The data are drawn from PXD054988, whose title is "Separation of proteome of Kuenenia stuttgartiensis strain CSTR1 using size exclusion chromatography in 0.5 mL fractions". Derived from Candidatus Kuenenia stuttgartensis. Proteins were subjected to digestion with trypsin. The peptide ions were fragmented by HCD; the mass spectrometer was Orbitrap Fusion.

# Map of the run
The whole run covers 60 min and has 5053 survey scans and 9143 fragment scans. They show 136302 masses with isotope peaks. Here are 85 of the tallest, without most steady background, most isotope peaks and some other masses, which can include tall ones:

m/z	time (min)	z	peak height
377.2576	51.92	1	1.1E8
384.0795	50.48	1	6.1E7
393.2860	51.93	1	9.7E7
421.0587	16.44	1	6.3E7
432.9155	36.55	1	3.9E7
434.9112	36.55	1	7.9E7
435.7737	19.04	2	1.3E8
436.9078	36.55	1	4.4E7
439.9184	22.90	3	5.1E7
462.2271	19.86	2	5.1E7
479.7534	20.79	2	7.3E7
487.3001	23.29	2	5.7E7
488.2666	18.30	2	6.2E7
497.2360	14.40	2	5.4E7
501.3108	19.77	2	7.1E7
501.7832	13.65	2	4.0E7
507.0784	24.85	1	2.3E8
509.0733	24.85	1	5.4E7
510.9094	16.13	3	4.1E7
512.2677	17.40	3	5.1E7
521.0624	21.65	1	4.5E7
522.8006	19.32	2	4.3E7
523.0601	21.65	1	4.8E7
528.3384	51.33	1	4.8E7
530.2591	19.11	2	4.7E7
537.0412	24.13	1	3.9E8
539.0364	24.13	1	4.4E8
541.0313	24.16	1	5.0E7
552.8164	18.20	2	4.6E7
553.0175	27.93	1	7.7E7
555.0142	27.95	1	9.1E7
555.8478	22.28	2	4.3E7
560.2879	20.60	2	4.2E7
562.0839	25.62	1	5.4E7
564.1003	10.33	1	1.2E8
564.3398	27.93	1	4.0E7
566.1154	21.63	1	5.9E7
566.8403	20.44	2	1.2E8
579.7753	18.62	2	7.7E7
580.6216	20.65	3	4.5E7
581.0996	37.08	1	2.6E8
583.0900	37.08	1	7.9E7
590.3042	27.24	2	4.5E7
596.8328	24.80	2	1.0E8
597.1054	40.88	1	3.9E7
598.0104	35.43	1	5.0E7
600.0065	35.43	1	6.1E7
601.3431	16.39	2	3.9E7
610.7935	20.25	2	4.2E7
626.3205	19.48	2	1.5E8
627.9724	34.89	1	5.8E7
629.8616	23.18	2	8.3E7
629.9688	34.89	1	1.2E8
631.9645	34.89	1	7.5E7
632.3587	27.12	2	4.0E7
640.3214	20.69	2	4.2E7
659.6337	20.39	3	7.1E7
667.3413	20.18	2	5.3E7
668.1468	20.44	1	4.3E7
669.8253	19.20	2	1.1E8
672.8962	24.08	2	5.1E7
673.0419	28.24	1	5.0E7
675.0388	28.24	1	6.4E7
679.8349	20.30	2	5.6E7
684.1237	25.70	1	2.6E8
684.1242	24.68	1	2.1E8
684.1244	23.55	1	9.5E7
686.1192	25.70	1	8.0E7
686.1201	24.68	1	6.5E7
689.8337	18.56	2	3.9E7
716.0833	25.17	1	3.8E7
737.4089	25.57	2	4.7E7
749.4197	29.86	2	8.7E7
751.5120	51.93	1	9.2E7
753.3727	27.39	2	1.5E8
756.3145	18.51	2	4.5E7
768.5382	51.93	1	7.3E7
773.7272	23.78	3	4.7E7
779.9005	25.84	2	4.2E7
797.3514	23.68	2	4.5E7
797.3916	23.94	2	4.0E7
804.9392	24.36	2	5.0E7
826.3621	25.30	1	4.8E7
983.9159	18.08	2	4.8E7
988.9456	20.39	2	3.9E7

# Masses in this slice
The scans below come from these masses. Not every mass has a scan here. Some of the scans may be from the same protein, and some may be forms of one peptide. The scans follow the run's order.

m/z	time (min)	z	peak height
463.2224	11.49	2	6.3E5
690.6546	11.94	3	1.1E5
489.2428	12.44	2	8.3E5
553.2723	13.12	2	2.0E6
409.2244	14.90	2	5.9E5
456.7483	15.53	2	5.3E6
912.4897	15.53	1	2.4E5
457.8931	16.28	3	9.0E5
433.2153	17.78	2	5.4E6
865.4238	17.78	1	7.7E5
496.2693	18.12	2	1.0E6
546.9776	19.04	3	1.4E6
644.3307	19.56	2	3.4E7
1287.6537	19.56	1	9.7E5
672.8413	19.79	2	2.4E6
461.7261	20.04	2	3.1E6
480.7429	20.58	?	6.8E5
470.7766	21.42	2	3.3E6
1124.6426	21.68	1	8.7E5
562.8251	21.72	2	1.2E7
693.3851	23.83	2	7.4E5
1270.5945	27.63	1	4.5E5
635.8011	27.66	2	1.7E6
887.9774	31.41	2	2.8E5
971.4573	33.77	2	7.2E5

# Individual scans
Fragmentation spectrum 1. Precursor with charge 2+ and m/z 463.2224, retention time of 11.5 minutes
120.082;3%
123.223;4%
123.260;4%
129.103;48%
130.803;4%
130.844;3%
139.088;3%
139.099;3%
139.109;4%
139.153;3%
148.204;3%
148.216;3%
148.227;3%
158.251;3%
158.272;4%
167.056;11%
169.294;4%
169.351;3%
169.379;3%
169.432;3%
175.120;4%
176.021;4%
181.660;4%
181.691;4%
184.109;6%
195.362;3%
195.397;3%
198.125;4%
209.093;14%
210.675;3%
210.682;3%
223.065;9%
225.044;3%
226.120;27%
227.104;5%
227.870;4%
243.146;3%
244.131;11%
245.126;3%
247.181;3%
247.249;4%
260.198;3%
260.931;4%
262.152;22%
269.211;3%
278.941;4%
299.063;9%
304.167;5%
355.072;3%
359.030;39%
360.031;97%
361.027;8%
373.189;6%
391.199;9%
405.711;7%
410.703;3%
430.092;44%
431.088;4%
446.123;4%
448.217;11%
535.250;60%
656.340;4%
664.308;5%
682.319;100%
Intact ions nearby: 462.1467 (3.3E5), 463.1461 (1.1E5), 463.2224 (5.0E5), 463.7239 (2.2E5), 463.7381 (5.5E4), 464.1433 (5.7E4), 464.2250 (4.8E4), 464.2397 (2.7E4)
What it could be:
1. DKFSGESR, near certain
Peaks accounted for: 682.319 y6, 535.250 b5, 226.120 b2-H2O, 262.152 y2, 244.131 b2, 448.217 y4, 391.199 b3, 405.711 y7^2+, 373.189 b3-H2O, 664.308 y6-H2O, 227.104 b2-NH3, 175.120 y1, 245.126 y2-NH3, 120.082 immonium F

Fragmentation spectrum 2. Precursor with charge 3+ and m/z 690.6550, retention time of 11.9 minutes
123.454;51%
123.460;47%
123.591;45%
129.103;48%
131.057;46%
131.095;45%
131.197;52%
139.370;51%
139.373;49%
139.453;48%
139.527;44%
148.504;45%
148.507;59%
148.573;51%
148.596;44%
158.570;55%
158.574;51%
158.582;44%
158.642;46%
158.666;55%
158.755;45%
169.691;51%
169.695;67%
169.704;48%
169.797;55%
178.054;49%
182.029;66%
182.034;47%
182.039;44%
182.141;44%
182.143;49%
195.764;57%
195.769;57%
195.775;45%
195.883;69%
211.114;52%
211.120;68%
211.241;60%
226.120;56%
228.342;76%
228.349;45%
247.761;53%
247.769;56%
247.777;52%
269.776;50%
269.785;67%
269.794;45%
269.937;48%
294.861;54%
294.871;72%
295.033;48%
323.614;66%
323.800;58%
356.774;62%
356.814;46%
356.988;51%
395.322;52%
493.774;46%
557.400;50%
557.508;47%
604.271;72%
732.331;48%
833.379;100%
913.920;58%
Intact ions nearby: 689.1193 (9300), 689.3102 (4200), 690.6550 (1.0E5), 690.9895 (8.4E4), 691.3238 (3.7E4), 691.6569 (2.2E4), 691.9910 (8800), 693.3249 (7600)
What it could be: no confident match

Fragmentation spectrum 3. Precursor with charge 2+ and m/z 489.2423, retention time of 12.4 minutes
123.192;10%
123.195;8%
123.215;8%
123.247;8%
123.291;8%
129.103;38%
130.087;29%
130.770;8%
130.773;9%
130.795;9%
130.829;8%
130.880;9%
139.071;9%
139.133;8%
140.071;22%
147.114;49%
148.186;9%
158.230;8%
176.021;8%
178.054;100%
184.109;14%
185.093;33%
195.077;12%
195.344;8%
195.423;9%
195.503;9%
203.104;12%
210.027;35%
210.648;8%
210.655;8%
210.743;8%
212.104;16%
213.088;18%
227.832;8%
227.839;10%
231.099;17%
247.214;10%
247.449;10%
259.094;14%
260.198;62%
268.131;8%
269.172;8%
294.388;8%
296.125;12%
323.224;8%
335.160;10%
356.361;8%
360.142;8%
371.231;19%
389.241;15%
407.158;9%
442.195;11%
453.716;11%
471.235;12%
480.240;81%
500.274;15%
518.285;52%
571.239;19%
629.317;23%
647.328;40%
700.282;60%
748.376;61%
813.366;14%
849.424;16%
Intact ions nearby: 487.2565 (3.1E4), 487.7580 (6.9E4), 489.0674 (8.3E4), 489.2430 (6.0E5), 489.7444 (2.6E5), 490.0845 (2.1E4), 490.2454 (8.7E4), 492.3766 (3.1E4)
What it could be:
1. QTTEEELK, near certain
Peaks accounted for: 480.240 precursor-H2O^2+, 260.198 y2, 748.376 y6, 700.282 b6-H2O, 518.285 y4, 147.114 y1, 647.328 y5, 129.103 y1-H2O, 185.093 internal TT-H2O, 130.087 y1-NH3, 629.317 y5-H2O, 571.239 b5-H2O, 371.231 y3-H2O, 213.088 b2-NH3, 231.099 internal TE, 212.104 b2-H2O, 849.424 y7, 500.274 y4-H2O, 389.241 y3, 259.094 internal EE, 813.366 b7-H2O, 203.104 internal TT, 442.195 b4-H2O, 360.142 internal TEE

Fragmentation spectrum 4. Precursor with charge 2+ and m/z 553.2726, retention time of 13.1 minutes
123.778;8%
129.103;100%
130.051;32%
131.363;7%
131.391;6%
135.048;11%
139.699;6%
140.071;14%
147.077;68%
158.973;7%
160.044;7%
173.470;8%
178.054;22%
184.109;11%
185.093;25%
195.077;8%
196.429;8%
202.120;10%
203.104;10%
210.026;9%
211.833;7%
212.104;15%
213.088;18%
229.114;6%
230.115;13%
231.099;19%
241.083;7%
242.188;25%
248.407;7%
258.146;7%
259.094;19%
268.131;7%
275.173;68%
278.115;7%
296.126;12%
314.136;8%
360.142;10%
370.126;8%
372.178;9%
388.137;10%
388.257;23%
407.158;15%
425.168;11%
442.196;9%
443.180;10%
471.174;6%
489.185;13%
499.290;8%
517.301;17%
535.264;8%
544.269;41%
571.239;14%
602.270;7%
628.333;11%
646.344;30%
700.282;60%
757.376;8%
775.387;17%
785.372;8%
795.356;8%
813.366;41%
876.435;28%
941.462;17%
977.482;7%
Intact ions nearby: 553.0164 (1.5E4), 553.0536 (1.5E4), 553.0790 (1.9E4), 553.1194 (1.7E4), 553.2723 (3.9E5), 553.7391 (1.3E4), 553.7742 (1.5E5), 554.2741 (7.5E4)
Compared with scan 3, the neutral mass is about 128.06 Da heavier. Moved by the same mass: scan 3's y1 to 275.173 (y2 here), y2 to 388.257 (y3 here), y3 to 517.301 (y4 here), y4 to 646.344 (y5 here), y5 to 775.387 (y6 here).
What it could be:
1. QTTEEELKQ, near certain
Peaks accounted for: 147.077 y1, 275.173 y2, 700.282 b6-H2O, 813.366 b7-H2O, 544.269 precursor-H2O^2+, 130.051 y1-NH3, 646.344 y5, 876.435 y7, 242.188 internal LK, 185.093 internal TT-H2O, 388.257 y3, 259.094 internal EE, 231.099 internal TE, 213.088 b2-NH3, 941.462 b8-H2O, 517.301 y4, 775.387 y6, 212.104 b2-H2O, 571.239 b5-H2O, 230.115 b2, 489.185 internal TEEE, 628.333 y5-H2O, 388.137 internal EEE, 443.180 b4-NH3, 360.142 internal TEE, 202.120 a2, 203.104 internal TT, 442.196 b4-H2O, 372.178 internal EEL, 499.290 y4-H2O, 370.126 internal EEE-H2O, 757.376 y6-H2O, 314.136 b3-NH3, 258.146 y2-NH3, 241.083 internal EE-H2O, 977.482 y8

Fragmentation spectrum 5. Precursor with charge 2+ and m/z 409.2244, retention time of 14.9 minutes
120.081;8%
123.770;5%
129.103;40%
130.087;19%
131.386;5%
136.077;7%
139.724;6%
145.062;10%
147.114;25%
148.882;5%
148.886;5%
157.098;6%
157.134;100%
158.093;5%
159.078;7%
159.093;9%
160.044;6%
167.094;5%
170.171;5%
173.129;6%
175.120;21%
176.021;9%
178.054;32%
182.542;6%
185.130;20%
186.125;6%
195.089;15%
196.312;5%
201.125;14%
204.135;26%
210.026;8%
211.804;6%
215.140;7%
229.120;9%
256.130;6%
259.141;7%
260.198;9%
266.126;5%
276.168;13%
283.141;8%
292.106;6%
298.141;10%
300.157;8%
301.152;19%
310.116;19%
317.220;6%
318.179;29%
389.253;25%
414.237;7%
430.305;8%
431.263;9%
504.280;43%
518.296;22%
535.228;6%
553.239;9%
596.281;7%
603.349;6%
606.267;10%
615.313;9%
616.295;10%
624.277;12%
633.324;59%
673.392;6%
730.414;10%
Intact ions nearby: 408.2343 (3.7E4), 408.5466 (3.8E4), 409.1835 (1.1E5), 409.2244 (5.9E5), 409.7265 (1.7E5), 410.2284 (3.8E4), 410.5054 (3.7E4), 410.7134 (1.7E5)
What it could be:
1. ALDSLNGK, near certain
Peaks accounted for: 157.134 a2, 633.324 y6, 129.103 y1-H2O, 318.179 y3, 204.135 y2, 147.114 y1, 518.296 y5, 185.130 b2, 130.087 y1-NH3, 301.152 y3-NH3, 201.125 internal SL, 616.295 y6-NH3, 431.263 y4, 615.313 y6-H2O, 229.120 internal LD, 300.157 b3, 414.237 y4-NH3, 186.125 y2-H2O, 173.129 internal SL-CO

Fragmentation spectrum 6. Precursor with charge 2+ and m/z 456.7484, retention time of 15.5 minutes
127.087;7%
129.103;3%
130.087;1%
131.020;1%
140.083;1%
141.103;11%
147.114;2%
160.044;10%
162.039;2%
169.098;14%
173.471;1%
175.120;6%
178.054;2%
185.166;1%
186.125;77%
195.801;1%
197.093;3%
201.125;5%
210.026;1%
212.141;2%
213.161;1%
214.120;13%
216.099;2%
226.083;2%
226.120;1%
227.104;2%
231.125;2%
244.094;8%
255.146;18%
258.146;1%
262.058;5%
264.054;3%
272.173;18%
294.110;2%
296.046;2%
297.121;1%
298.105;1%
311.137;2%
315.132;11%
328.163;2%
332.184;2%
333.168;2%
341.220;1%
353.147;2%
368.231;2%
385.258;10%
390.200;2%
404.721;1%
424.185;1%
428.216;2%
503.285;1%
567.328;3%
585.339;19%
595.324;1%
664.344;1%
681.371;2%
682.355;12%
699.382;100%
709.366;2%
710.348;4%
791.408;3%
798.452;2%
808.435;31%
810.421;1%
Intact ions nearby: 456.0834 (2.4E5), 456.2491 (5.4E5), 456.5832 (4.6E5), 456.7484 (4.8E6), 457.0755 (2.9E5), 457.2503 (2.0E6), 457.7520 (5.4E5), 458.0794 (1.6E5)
What it could be:
1. NVNEALPR, near certain
Peaks accounted for: 699.382 y6, 186.125 a2, 585.339 y5, 272.173 y2, 255.146 y2-NH3, 214.120 b2, 682.355 y6-NH3, 315.132 internal NEA, 385.258 y3, 244.094 internal NE, 175.120 y1, 567.328 y5-H2O, 197.093 b2-NH3, 368.231 y3-NH3, 226.083 internal NE-H2O, 681.371 y6-H2O, 798.452 y7, 428.216 internal NEAL, 216.099 internal NE-CO, 311.137 b3-NH3, 328.163 b3, 297.121 internal NEA-H2O

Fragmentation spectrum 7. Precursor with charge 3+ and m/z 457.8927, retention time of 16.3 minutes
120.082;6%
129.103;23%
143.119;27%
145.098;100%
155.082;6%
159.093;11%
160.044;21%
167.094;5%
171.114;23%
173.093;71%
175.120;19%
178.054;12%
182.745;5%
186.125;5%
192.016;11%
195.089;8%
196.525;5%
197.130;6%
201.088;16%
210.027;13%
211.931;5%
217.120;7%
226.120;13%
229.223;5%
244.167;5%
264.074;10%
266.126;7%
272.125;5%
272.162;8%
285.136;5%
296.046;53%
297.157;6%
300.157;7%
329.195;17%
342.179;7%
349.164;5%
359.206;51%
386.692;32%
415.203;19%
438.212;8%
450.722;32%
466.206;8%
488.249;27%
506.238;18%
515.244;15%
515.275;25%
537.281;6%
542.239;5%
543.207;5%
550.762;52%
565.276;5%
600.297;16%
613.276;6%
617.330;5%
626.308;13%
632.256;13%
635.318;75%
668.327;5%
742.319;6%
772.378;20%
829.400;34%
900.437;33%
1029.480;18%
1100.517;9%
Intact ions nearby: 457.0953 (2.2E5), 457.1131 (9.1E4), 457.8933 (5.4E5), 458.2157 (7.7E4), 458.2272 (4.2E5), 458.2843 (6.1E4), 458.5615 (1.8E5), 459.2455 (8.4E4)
What it could be: no reliable match

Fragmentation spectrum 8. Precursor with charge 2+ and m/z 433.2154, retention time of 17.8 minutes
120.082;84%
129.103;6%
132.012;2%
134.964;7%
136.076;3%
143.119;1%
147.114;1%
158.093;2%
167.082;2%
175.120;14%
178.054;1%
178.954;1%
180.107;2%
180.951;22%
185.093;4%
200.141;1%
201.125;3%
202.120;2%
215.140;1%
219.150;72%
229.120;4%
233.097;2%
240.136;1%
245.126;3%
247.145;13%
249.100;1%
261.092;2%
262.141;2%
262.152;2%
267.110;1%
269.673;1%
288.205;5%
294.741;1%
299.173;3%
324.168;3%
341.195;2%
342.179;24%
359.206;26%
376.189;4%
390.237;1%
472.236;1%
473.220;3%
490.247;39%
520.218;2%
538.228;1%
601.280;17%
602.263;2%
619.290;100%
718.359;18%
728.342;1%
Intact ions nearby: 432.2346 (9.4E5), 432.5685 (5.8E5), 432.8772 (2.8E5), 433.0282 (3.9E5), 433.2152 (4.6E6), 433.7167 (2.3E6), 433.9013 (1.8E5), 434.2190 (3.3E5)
What it could be:
1. FVEMPSR, near certain
Peaks accounted for: 619.290 y5, 120.082 immonium F, 219.150 a2, 490.247 y4, 359.206 y3, 342.179 y3-NH3, 718.359 y6, 601.280 y5-H2O, 175.120 y1, 247.145 b2, 229.120 internal VE, 185.093 internal PS, 376.189 b3, 201.125 internal VE-CO, 473.220 y4-NH3, 245.126 y2-NH3, 233.097 internal EM-CO, 341.195 y3-H2O, 167.082 internal PS-H2O, 158.093 y1-NH3, 602.263 y5-NH3, 262.152 y2, 261.092 internal EM, 472.236 y4-H2O

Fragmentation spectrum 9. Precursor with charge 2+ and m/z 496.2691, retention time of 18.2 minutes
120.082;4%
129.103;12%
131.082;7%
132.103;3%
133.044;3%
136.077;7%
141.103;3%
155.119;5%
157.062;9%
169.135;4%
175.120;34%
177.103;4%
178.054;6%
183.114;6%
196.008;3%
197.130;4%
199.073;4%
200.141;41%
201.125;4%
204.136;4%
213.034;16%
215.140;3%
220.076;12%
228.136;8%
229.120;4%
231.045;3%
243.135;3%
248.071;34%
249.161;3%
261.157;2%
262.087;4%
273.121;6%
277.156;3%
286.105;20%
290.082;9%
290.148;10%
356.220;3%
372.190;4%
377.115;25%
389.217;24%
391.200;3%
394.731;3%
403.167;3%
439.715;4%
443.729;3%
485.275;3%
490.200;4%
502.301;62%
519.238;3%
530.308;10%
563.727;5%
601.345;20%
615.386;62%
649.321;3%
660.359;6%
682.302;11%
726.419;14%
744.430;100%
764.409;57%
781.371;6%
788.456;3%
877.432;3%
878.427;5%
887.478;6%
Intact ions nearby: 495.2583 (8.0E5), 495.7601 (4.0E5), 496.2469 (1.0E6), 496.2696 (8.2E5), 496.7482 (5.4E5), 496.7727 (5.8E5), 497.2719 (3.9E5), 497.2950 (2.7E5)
What it could be:
1. NIYAGNLAR, very likely
Peaks accounted for: 764.409 y7, 200.141 a2, 175.120 y1, 601.345 y6, 530.308 y5, 228.136 b2, 136.077 immonium Y, 391.200 b3
Likely also present: SC[+57.0215]EILVDR, 2+, precursor 496.25. Ions: 248.071 b2, 290.148 y2, 377.115 b3, 389.217 y3, 490.200 b4, 502.301 y4, 615.386 y5, 744.430 y6

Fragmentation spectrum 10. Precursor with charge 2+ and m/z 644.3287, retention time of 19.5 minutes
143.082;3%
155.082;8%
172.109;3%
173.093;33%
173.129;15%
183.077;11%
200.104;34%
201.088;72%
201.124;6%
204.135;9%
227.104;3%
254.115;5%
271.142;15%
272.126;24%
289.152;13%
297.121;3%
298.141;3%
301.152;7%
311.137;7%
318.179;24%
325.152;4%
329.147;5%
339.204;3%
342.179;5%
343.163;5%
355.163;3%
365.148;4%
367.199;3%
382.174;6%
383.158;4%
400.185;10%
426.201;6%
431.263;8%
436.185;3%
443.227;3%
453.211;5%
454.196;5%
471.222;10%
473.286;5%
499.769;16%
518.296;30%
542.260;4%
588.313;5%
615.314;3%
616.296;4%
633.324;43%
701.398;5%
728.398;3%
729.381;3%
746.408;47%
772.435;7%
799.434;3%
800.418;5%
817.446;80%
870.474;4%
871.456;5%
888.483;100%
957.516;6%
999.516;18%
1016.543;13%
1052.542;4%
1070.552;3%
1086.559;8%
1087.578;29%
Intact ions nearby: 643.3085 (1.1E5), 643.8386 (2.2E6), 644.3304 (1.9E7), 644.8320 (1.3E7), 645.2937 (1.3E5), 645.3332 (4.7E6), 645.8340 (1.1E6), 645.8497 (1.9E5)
Against scan 5, this peptide measures about 470.21 Da heavier. The peaks in common include that scan's y2, y3, y4, y5 and y6.
What it could be:
1. AEAQAALDSLNGK, near certain
Peaks accounted for: 888.483 y9, 817.446 y8, 201.088 b2, 746.408 y7, 633.324 y6, 200.104 internal AQ, 173.093 a2, 518.296 y5, 1087.578 y11, 318.179 y3, 272.126 b3, 999.516 y10-NH3, 499.769 y10-H2O^2+, 271.142 internal AQA, 1016.543 y10, 183.077 b2-H2O, 400.185 b4, 471.222 b5, 204.135 y2, 431.263 y4, 311.137 internal EAQ-H2O, 301.152 y3-NH3, 382.174 b4-H2O, 454.196 b5-NH3, 342.179 internal AQAA, 453.211 b5-H2O, 329.147 internal EAQ, 254.115 b3-H2O, 800.418 y8-NH3, 871.456 y9-NH3, 542.260 b6, 870.474 y9-H2O, 616.296 y6-NH3, 383.158 b4-NH3, 172.109 internal AQ-CO, 729.381 y7-NH3, 1070.552 y11-NH3, 799.434 y8-H2O, 143.082 internal AA, 443.227 a5, 728.398 y7-H2O, 615.314 y6-H2O
Likely also present: TVEGQALDINAR, 2+, precursor 643.84. Ions: 201.124 b2, 473.286 y4, 588.313 y5, 701.398 y6, 772.435 y7, 957.516 y9, 1086.559 y10

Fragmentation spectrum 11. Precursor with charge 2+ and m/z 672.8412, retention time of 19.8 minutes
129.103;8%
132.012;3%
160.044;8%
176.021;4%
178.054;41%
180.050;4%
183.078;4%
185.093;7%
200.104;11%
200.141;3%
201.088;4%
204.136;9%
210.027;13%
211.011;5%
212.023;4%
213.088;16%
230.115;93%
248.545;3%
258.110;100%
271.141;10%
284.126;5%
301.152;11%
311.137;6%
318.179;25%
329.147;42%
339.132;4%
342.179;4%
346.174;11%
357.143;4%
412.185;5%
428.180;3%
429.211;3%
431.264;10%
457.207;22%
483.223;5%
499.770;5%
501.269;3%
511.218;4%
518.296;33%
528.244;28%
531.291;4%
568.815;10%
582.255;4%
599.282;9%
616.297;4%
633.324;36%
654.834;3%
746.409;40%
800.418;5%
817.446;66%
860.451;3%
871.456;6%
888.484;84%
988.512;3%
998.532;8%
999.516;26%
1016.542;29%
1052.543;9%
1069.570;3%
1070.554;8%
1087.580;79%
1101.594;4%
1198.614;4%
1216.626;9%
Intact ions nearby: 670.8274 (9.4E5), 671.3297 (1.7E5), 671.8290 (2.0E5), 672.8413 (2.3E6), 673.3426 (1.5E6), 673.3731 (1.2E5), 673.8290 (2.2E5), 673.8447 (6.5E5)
Against scan 10, this peptide measures about 57.02 Da heavier. Recurring here: that scan's y4, y5, y6, y7, y8, y9, y10 and y11. Shifted by that mass: that scan's b2 to 258.110, b3 to 329.147, b4 to 457.207, b5 to 528.244, b6 to 599.282.
What it could be:
1. [+57.0215]-AEAQAALDSLNGK, likely
Peaks accounted for: 258.110 b2, 230.115 a2, 888.484 y9, 1087.580 y11, 817.446 y8, 329.147 b3, 746.409 y7, 633.324 y6, 518.296 y5, 1016.542 y10, 528.244 b5, 999.516 y10-NH3, 318.179 y3, 457.207 b4, 200.104 internal AQ, 301.152 a3, 271.141 internal AQA, 431.264 y4, 1216.626 y12, 204.136 y2, 599.282 b6, 129.103 y1-H2O, 1070.554 y11-NH3, 998.532 y10-H2O, 871.456 y9-NH3, 311.137 b3-H2O, 499.770 y10-H2O^2+, 800.418 y8-NH3, 616.297 y6-NH3, 183.078 internal EA-H2O, 342.179 internal AQAA, 582.255 b6-NH3, 201.088 internal EA, 511.218 b5-NH3, 1198.614 y12-H2O, 501.269 y5-NH3, 1069.570 y11-H2O, 429.211 a4

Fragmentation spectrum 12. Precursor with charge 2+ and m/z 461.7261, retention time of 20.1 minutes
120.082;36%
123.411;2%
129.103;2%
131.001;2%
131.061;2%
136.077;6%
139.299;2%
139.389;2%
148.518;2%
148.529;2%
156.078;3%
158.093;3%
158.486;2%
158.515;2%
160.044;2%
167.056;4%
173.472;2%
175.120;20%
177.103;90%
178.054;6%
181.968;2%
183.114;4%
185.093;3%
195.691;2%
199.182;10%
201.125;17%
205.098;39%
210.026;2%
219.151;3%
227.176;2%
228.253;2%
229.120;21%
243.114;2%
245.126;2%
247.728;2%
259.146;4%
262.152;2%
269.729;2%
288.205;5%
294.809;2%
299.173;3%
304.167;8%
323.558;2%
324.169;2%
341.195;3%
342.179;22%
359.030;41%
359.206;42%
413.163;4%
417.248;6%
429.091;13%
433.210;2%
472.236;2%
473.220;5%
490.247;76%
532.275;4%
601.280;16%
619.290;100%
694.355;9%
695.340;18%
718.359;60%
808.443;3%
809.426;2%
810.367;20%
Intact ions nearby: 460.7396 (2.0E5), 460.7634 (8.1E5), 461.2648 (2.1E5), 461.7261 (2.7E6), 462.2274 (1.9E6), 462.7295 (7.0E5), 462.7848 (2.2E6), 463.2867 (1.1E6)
Compared with scan 8, this peptide measures about 57.02 Da heavier. Shared peaks include that scan's y1, y2, y3, y4, y5 and y6. Shifted by that mass: that scan's b2 to 304.167 (b3 here), b3 to 433.210 (b4 here).
What it could be:
1. GFVEMPSR, near certain
Peaks accounted for: 619.290 y5, 177.103 a2, 490.247 y4, 718.359 y6, 359.206 y3, 205.098 b2, 120.082 immonium F, 342.179 y3-NH3, 229.120 internal VE, 175.120 y1, 201.125 internal VE-CO, 601.280 y5-H2O, 304.167 b3, 473.220 y4-NH3, 158.093 y1-NH3, 185.093 internal PS, 341.195 y3-H2O, 245.126 y2-NH3, 472.236 y4-H2O, 262.152 y2, 433.210 b4

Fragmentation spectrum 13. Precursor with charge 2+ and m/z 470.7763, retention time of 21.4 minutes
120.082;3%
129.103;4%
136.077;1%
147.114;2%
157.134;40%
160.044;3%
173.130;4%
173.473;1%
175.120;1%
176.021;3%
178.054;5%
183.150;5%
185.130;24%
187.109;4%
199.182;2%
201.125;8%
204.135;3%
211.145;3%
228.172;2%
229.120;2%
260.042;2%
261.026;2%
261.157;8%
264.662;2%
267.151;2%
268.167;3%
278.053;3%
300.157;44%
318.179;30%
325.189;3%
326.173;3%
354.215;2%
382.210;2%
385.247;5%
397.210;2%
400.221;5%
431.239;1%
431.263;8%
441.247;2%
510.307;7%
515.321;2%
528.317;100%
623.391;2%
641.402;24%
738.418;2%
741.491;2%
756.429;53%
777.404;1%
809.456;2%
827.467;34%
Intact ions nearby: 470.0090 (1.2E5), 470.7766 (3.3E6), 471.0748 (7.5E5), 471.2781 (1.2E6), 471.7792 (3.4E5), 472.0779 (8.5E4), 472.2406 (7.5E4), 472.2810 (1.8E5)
What it could be:
1. LPGDIAVQK, long shot
Peaks accounted for: 827.467 y8, 183.150 a2, 129.103 y1-H2O, 211.145 b2, 268.167 b3, 809.456 y8-H2O, 147.114 y1, 777.404 b8-NH3

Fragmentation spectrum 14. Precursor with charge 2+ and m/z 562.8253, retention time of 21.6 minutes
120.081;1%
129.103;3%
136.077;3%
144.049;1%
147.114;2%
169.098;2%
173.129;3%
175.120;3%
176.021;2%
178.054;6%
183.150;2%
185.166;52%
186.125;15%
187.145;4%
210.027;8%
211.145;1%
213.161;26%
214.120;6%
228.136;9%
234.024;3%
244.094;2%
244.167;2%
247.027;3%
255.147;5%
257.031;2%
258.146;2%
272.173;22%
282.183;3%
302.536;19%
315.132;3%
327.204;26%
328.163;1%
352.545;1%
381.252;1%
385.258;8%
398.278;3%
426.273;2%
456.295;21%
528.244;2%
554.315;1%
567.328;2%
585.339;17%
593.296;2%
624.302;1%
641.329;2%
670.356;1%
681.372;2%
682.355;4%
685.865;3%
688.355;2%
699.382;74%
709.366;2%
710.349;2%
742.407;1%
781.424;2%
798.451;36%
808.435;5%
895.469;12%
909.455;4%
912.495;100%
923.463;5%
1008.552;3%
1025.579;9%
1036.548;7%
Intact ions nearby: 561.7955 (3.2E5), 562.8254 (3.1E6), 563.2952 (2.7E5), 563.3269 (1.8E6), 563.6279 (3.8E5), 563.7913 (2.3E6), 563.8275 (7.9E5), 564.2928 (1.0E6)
Relative to scan 6, the neutral mass is about 212.15 Da heavier. Shared peaks include that scan's y1, y2, y3, y5, y6 and y7. Shifted by that mass: scan 6's b2 to 426.273 (b4 here).
What it could be:
1. VLNVNEALPR, near certain
Peaks accounted for: 912.495 y8, 699.382 y6, 185.166 a2, 798.451 y7, 213.161 b2, 327.204 b3, 272.173 y2, 456.295 y4, 585.339 y5, 186.125 internal NV-CO, 895.469 y8-NH3, 228.136 internal LN, 1025.579 y9, 385.258 y3, 214.120 internal NV, 255.147 y2-NH3, 682.355 y6-NH3, 175.120 y1, 1008.552 y9-NH3, 398.278 a4, 315.132 internal NEA, 282.183 internal ALP, 426.273 b4, 183.150 internal LP-CO, 244.094 internal NE, 681.372 y6-H2O, 781.424 y7-NH3, 567.328 y5-H2O, 328.163 internal NVN, 211.145 internal LP, 554.315 precursor-NH3^2+

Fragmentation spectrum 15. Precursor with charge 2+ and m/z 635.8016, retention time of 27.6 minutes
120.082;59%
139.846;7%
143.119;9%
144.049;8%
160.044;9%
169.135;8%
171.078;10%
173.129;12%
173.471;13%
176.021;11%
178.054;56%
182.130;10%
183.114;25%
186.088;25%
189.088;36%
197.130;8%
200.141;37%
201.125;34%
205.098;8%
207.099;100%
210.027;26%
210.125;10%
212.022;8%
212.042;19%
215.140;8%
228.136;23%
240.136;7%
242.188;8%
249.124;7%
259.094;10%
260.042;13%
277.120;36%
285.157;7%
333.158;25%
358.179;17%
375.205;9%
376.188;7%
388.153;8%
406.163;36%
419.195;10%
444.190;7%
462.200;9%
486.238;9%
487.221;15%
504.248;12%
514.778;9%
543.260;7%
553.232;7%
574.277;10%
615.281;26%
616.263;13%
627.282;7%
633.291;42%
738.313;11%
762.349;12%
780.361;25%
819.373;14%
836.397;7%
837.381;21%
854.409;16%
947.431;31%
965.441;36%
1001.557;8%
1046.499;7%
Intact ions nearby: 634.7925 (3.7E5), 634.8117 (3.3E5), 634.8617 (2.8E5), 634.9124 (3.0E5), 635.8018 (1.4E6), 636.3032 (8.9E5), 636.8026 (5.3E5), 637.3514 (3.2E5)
What it could be:
1. QVFEEFGQVTS, near certain
Peaks accounted for: 207.099 y2, 120.082 immonium F, 633.291 b5, 200.141 a2, 189.088 y2-H2O, 965.441 b8, 277.120 internal FE, 406.163 internal FEE, 201.125 internal VT, 947.431 b8-H2O, 615.281 b5-H2O, 186.088 internal GQ, 183.114 internal VT-H2O, 780.361 b6, 333.158 internal FGQ, 228.136 b2, 837.381 b7, 358.179 b3-NH3, 487.221 b4-NH3, 819.373 b7-H2O, 616.263 b5-NH3, 504.248 b4, 173.129 internal VT-CO, 762.349 b6-H2O, 259.094 internal EE, 210.125 b2-H2O, 375.205 b3, 486.238 b4-H2O, 462.200 internal EFGQ, 388.153 internal FEE-H2O, 205.098 internal FG, 249.124 internal FE-CO, 553.232 internal FEEF, 1046.499 b9-H2O, 376.188 internal VFE, 285.157 internal GQV

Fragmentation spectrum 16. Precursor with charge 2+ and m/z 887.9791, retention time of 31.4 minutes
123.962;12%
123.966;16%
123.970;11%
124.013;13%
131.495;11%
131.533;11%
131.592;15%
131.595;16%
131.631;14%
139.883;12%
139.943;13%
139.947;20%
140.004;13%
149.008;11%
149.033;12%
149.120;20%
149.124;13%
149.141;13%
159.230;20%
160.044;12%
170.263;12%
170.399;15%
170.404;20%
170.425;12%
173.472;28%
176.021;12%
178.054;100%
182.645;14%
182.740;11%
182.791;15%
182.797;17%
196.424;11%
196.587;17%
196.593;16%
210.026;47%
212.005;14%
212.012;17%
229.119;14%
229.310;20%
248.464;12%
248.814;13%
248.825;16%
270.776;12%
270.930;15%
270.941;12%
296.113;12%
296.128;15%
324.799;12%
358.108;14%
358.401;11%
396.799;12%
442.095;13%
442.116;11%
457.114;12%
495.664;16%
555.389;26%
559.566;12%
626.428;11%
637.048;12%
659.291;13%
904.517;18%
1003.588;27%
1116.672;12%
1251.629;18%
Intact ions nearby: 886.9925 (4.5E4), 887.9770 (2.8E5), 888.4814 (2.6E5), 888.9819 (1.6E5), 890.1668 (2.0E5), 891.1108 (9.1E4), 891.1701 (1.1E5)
What it could be:
1. IDVSDEIVDYAPVIVK, very likely
Peaks accounted for: 1003.588 y9, 555.389 y5, 904.517 y8, 229.119 b2, 659.291 b6, 1116.672 y10, 626.428 y6

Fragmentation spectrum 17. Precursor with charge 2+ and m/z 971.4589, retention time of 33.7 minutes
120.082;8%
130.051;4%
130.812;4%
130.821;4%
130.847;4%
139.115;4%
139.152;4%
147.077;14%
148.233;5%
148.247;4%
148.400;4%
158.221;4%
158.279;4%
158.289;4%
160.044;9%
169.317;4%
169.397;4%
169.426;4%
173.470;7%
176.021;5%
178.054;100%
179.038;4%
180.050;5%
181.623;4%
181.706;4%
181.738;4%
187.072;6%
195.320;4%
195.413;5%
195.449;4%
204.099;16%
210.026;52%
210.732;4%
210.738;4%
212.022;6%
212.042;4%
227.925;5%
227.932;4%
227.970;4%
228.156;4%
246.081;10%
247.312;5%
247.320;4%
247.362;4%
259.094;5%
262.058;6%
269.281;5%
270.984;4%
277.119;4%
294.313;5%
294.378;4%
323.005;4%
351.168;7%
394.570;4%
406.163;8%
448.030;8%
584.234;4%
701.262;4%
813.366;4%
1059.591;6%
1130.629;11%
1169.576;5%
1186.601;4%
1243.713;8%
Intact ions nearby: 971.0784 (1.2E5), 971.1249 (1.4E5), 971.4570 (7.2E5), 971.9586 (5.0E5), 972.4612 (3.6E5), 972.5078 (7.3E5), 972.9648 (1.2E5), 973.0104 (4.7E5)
What it could be:
1. QTTEEELKQVFEEFGQ, toss-up
Peaks accounted for: 204.099 y2, 147.077 y1, 120.082 immonium F, 351.168 y3, 187.072 y2-NH3, 1169.576 b10-NH3, 701.262 b6-NH3, 1186.601 b10, 130.051 y1-NH3, 813.366 b7-H2O

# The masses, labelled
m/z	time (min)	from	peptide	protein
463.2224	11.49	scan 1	DKFSGESR	rdb1
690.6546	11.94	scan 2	not assigned	-
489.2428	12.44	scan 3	QTTEEELK	rdb1
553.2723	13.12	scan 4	QTTEEELKQ	rdb1
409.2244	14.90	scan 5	ALDSLNGK	rdb1
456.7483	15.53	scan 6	NVNEALPR	rdb1
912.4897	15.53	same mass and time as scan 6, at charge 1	NVNEALPR	rdb1
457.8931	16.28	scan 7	not assigned	-
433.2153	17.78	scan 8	FVEMPSR	rdb1
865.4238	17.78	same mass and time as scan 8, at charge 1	FVEMPSR	rdb1
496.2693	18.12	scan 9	NIYAGNLAR	rdb1
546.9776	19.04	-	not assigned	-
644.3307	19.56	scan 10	AEAQAALDSLNGK	rdb1
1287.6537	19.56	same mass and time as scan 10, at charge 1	AEAQAALDSLNGK	rdb1
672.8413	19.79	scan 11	[+57.0215]-AEAQAALDSLNGK (uncertain)	rdb1, if the peptide is right
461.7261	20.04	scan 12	GFVEMPSR	rdb1
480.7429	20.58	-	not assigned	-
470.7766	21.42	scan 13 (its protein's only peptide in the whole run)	LPGDIAVQK (only a guess)	DUF2905 domain-containing protein (A0A2C9CC48), if the peptide is right (rests on one peptide)
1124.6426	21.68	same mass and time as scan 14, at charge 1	VLNVNEALPR	rdb1
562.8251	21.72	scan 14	VLNVNEALPR	rdb1
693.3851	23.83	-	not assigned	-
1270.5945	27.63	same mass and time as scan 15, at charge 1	QVFEEFGQVTS	rdb1
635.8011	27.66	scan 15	QVFEEFGQVTS	rdb1
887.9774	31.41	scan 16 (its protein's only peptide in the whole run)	IDVSDEIVDYAPVIVK	cheA (rests on one peptide)
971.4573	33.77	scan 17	QTTEEELKQVFEEFGQ (uncertain)	rdb1, if the peptide is right

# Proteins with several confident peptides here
- Scans 1, 3, 4, 5, 6, 8, 9, 10, 12, 14 and 15: 11 peptides of RNA binding protein (rdb1, Q1PYP7, Kuenenia stuttgartiensis). These scans cover residues 2-29, 35-42, 45-65 and 71-80 of its 126 residues. Scans 11 and 17 may belong here too.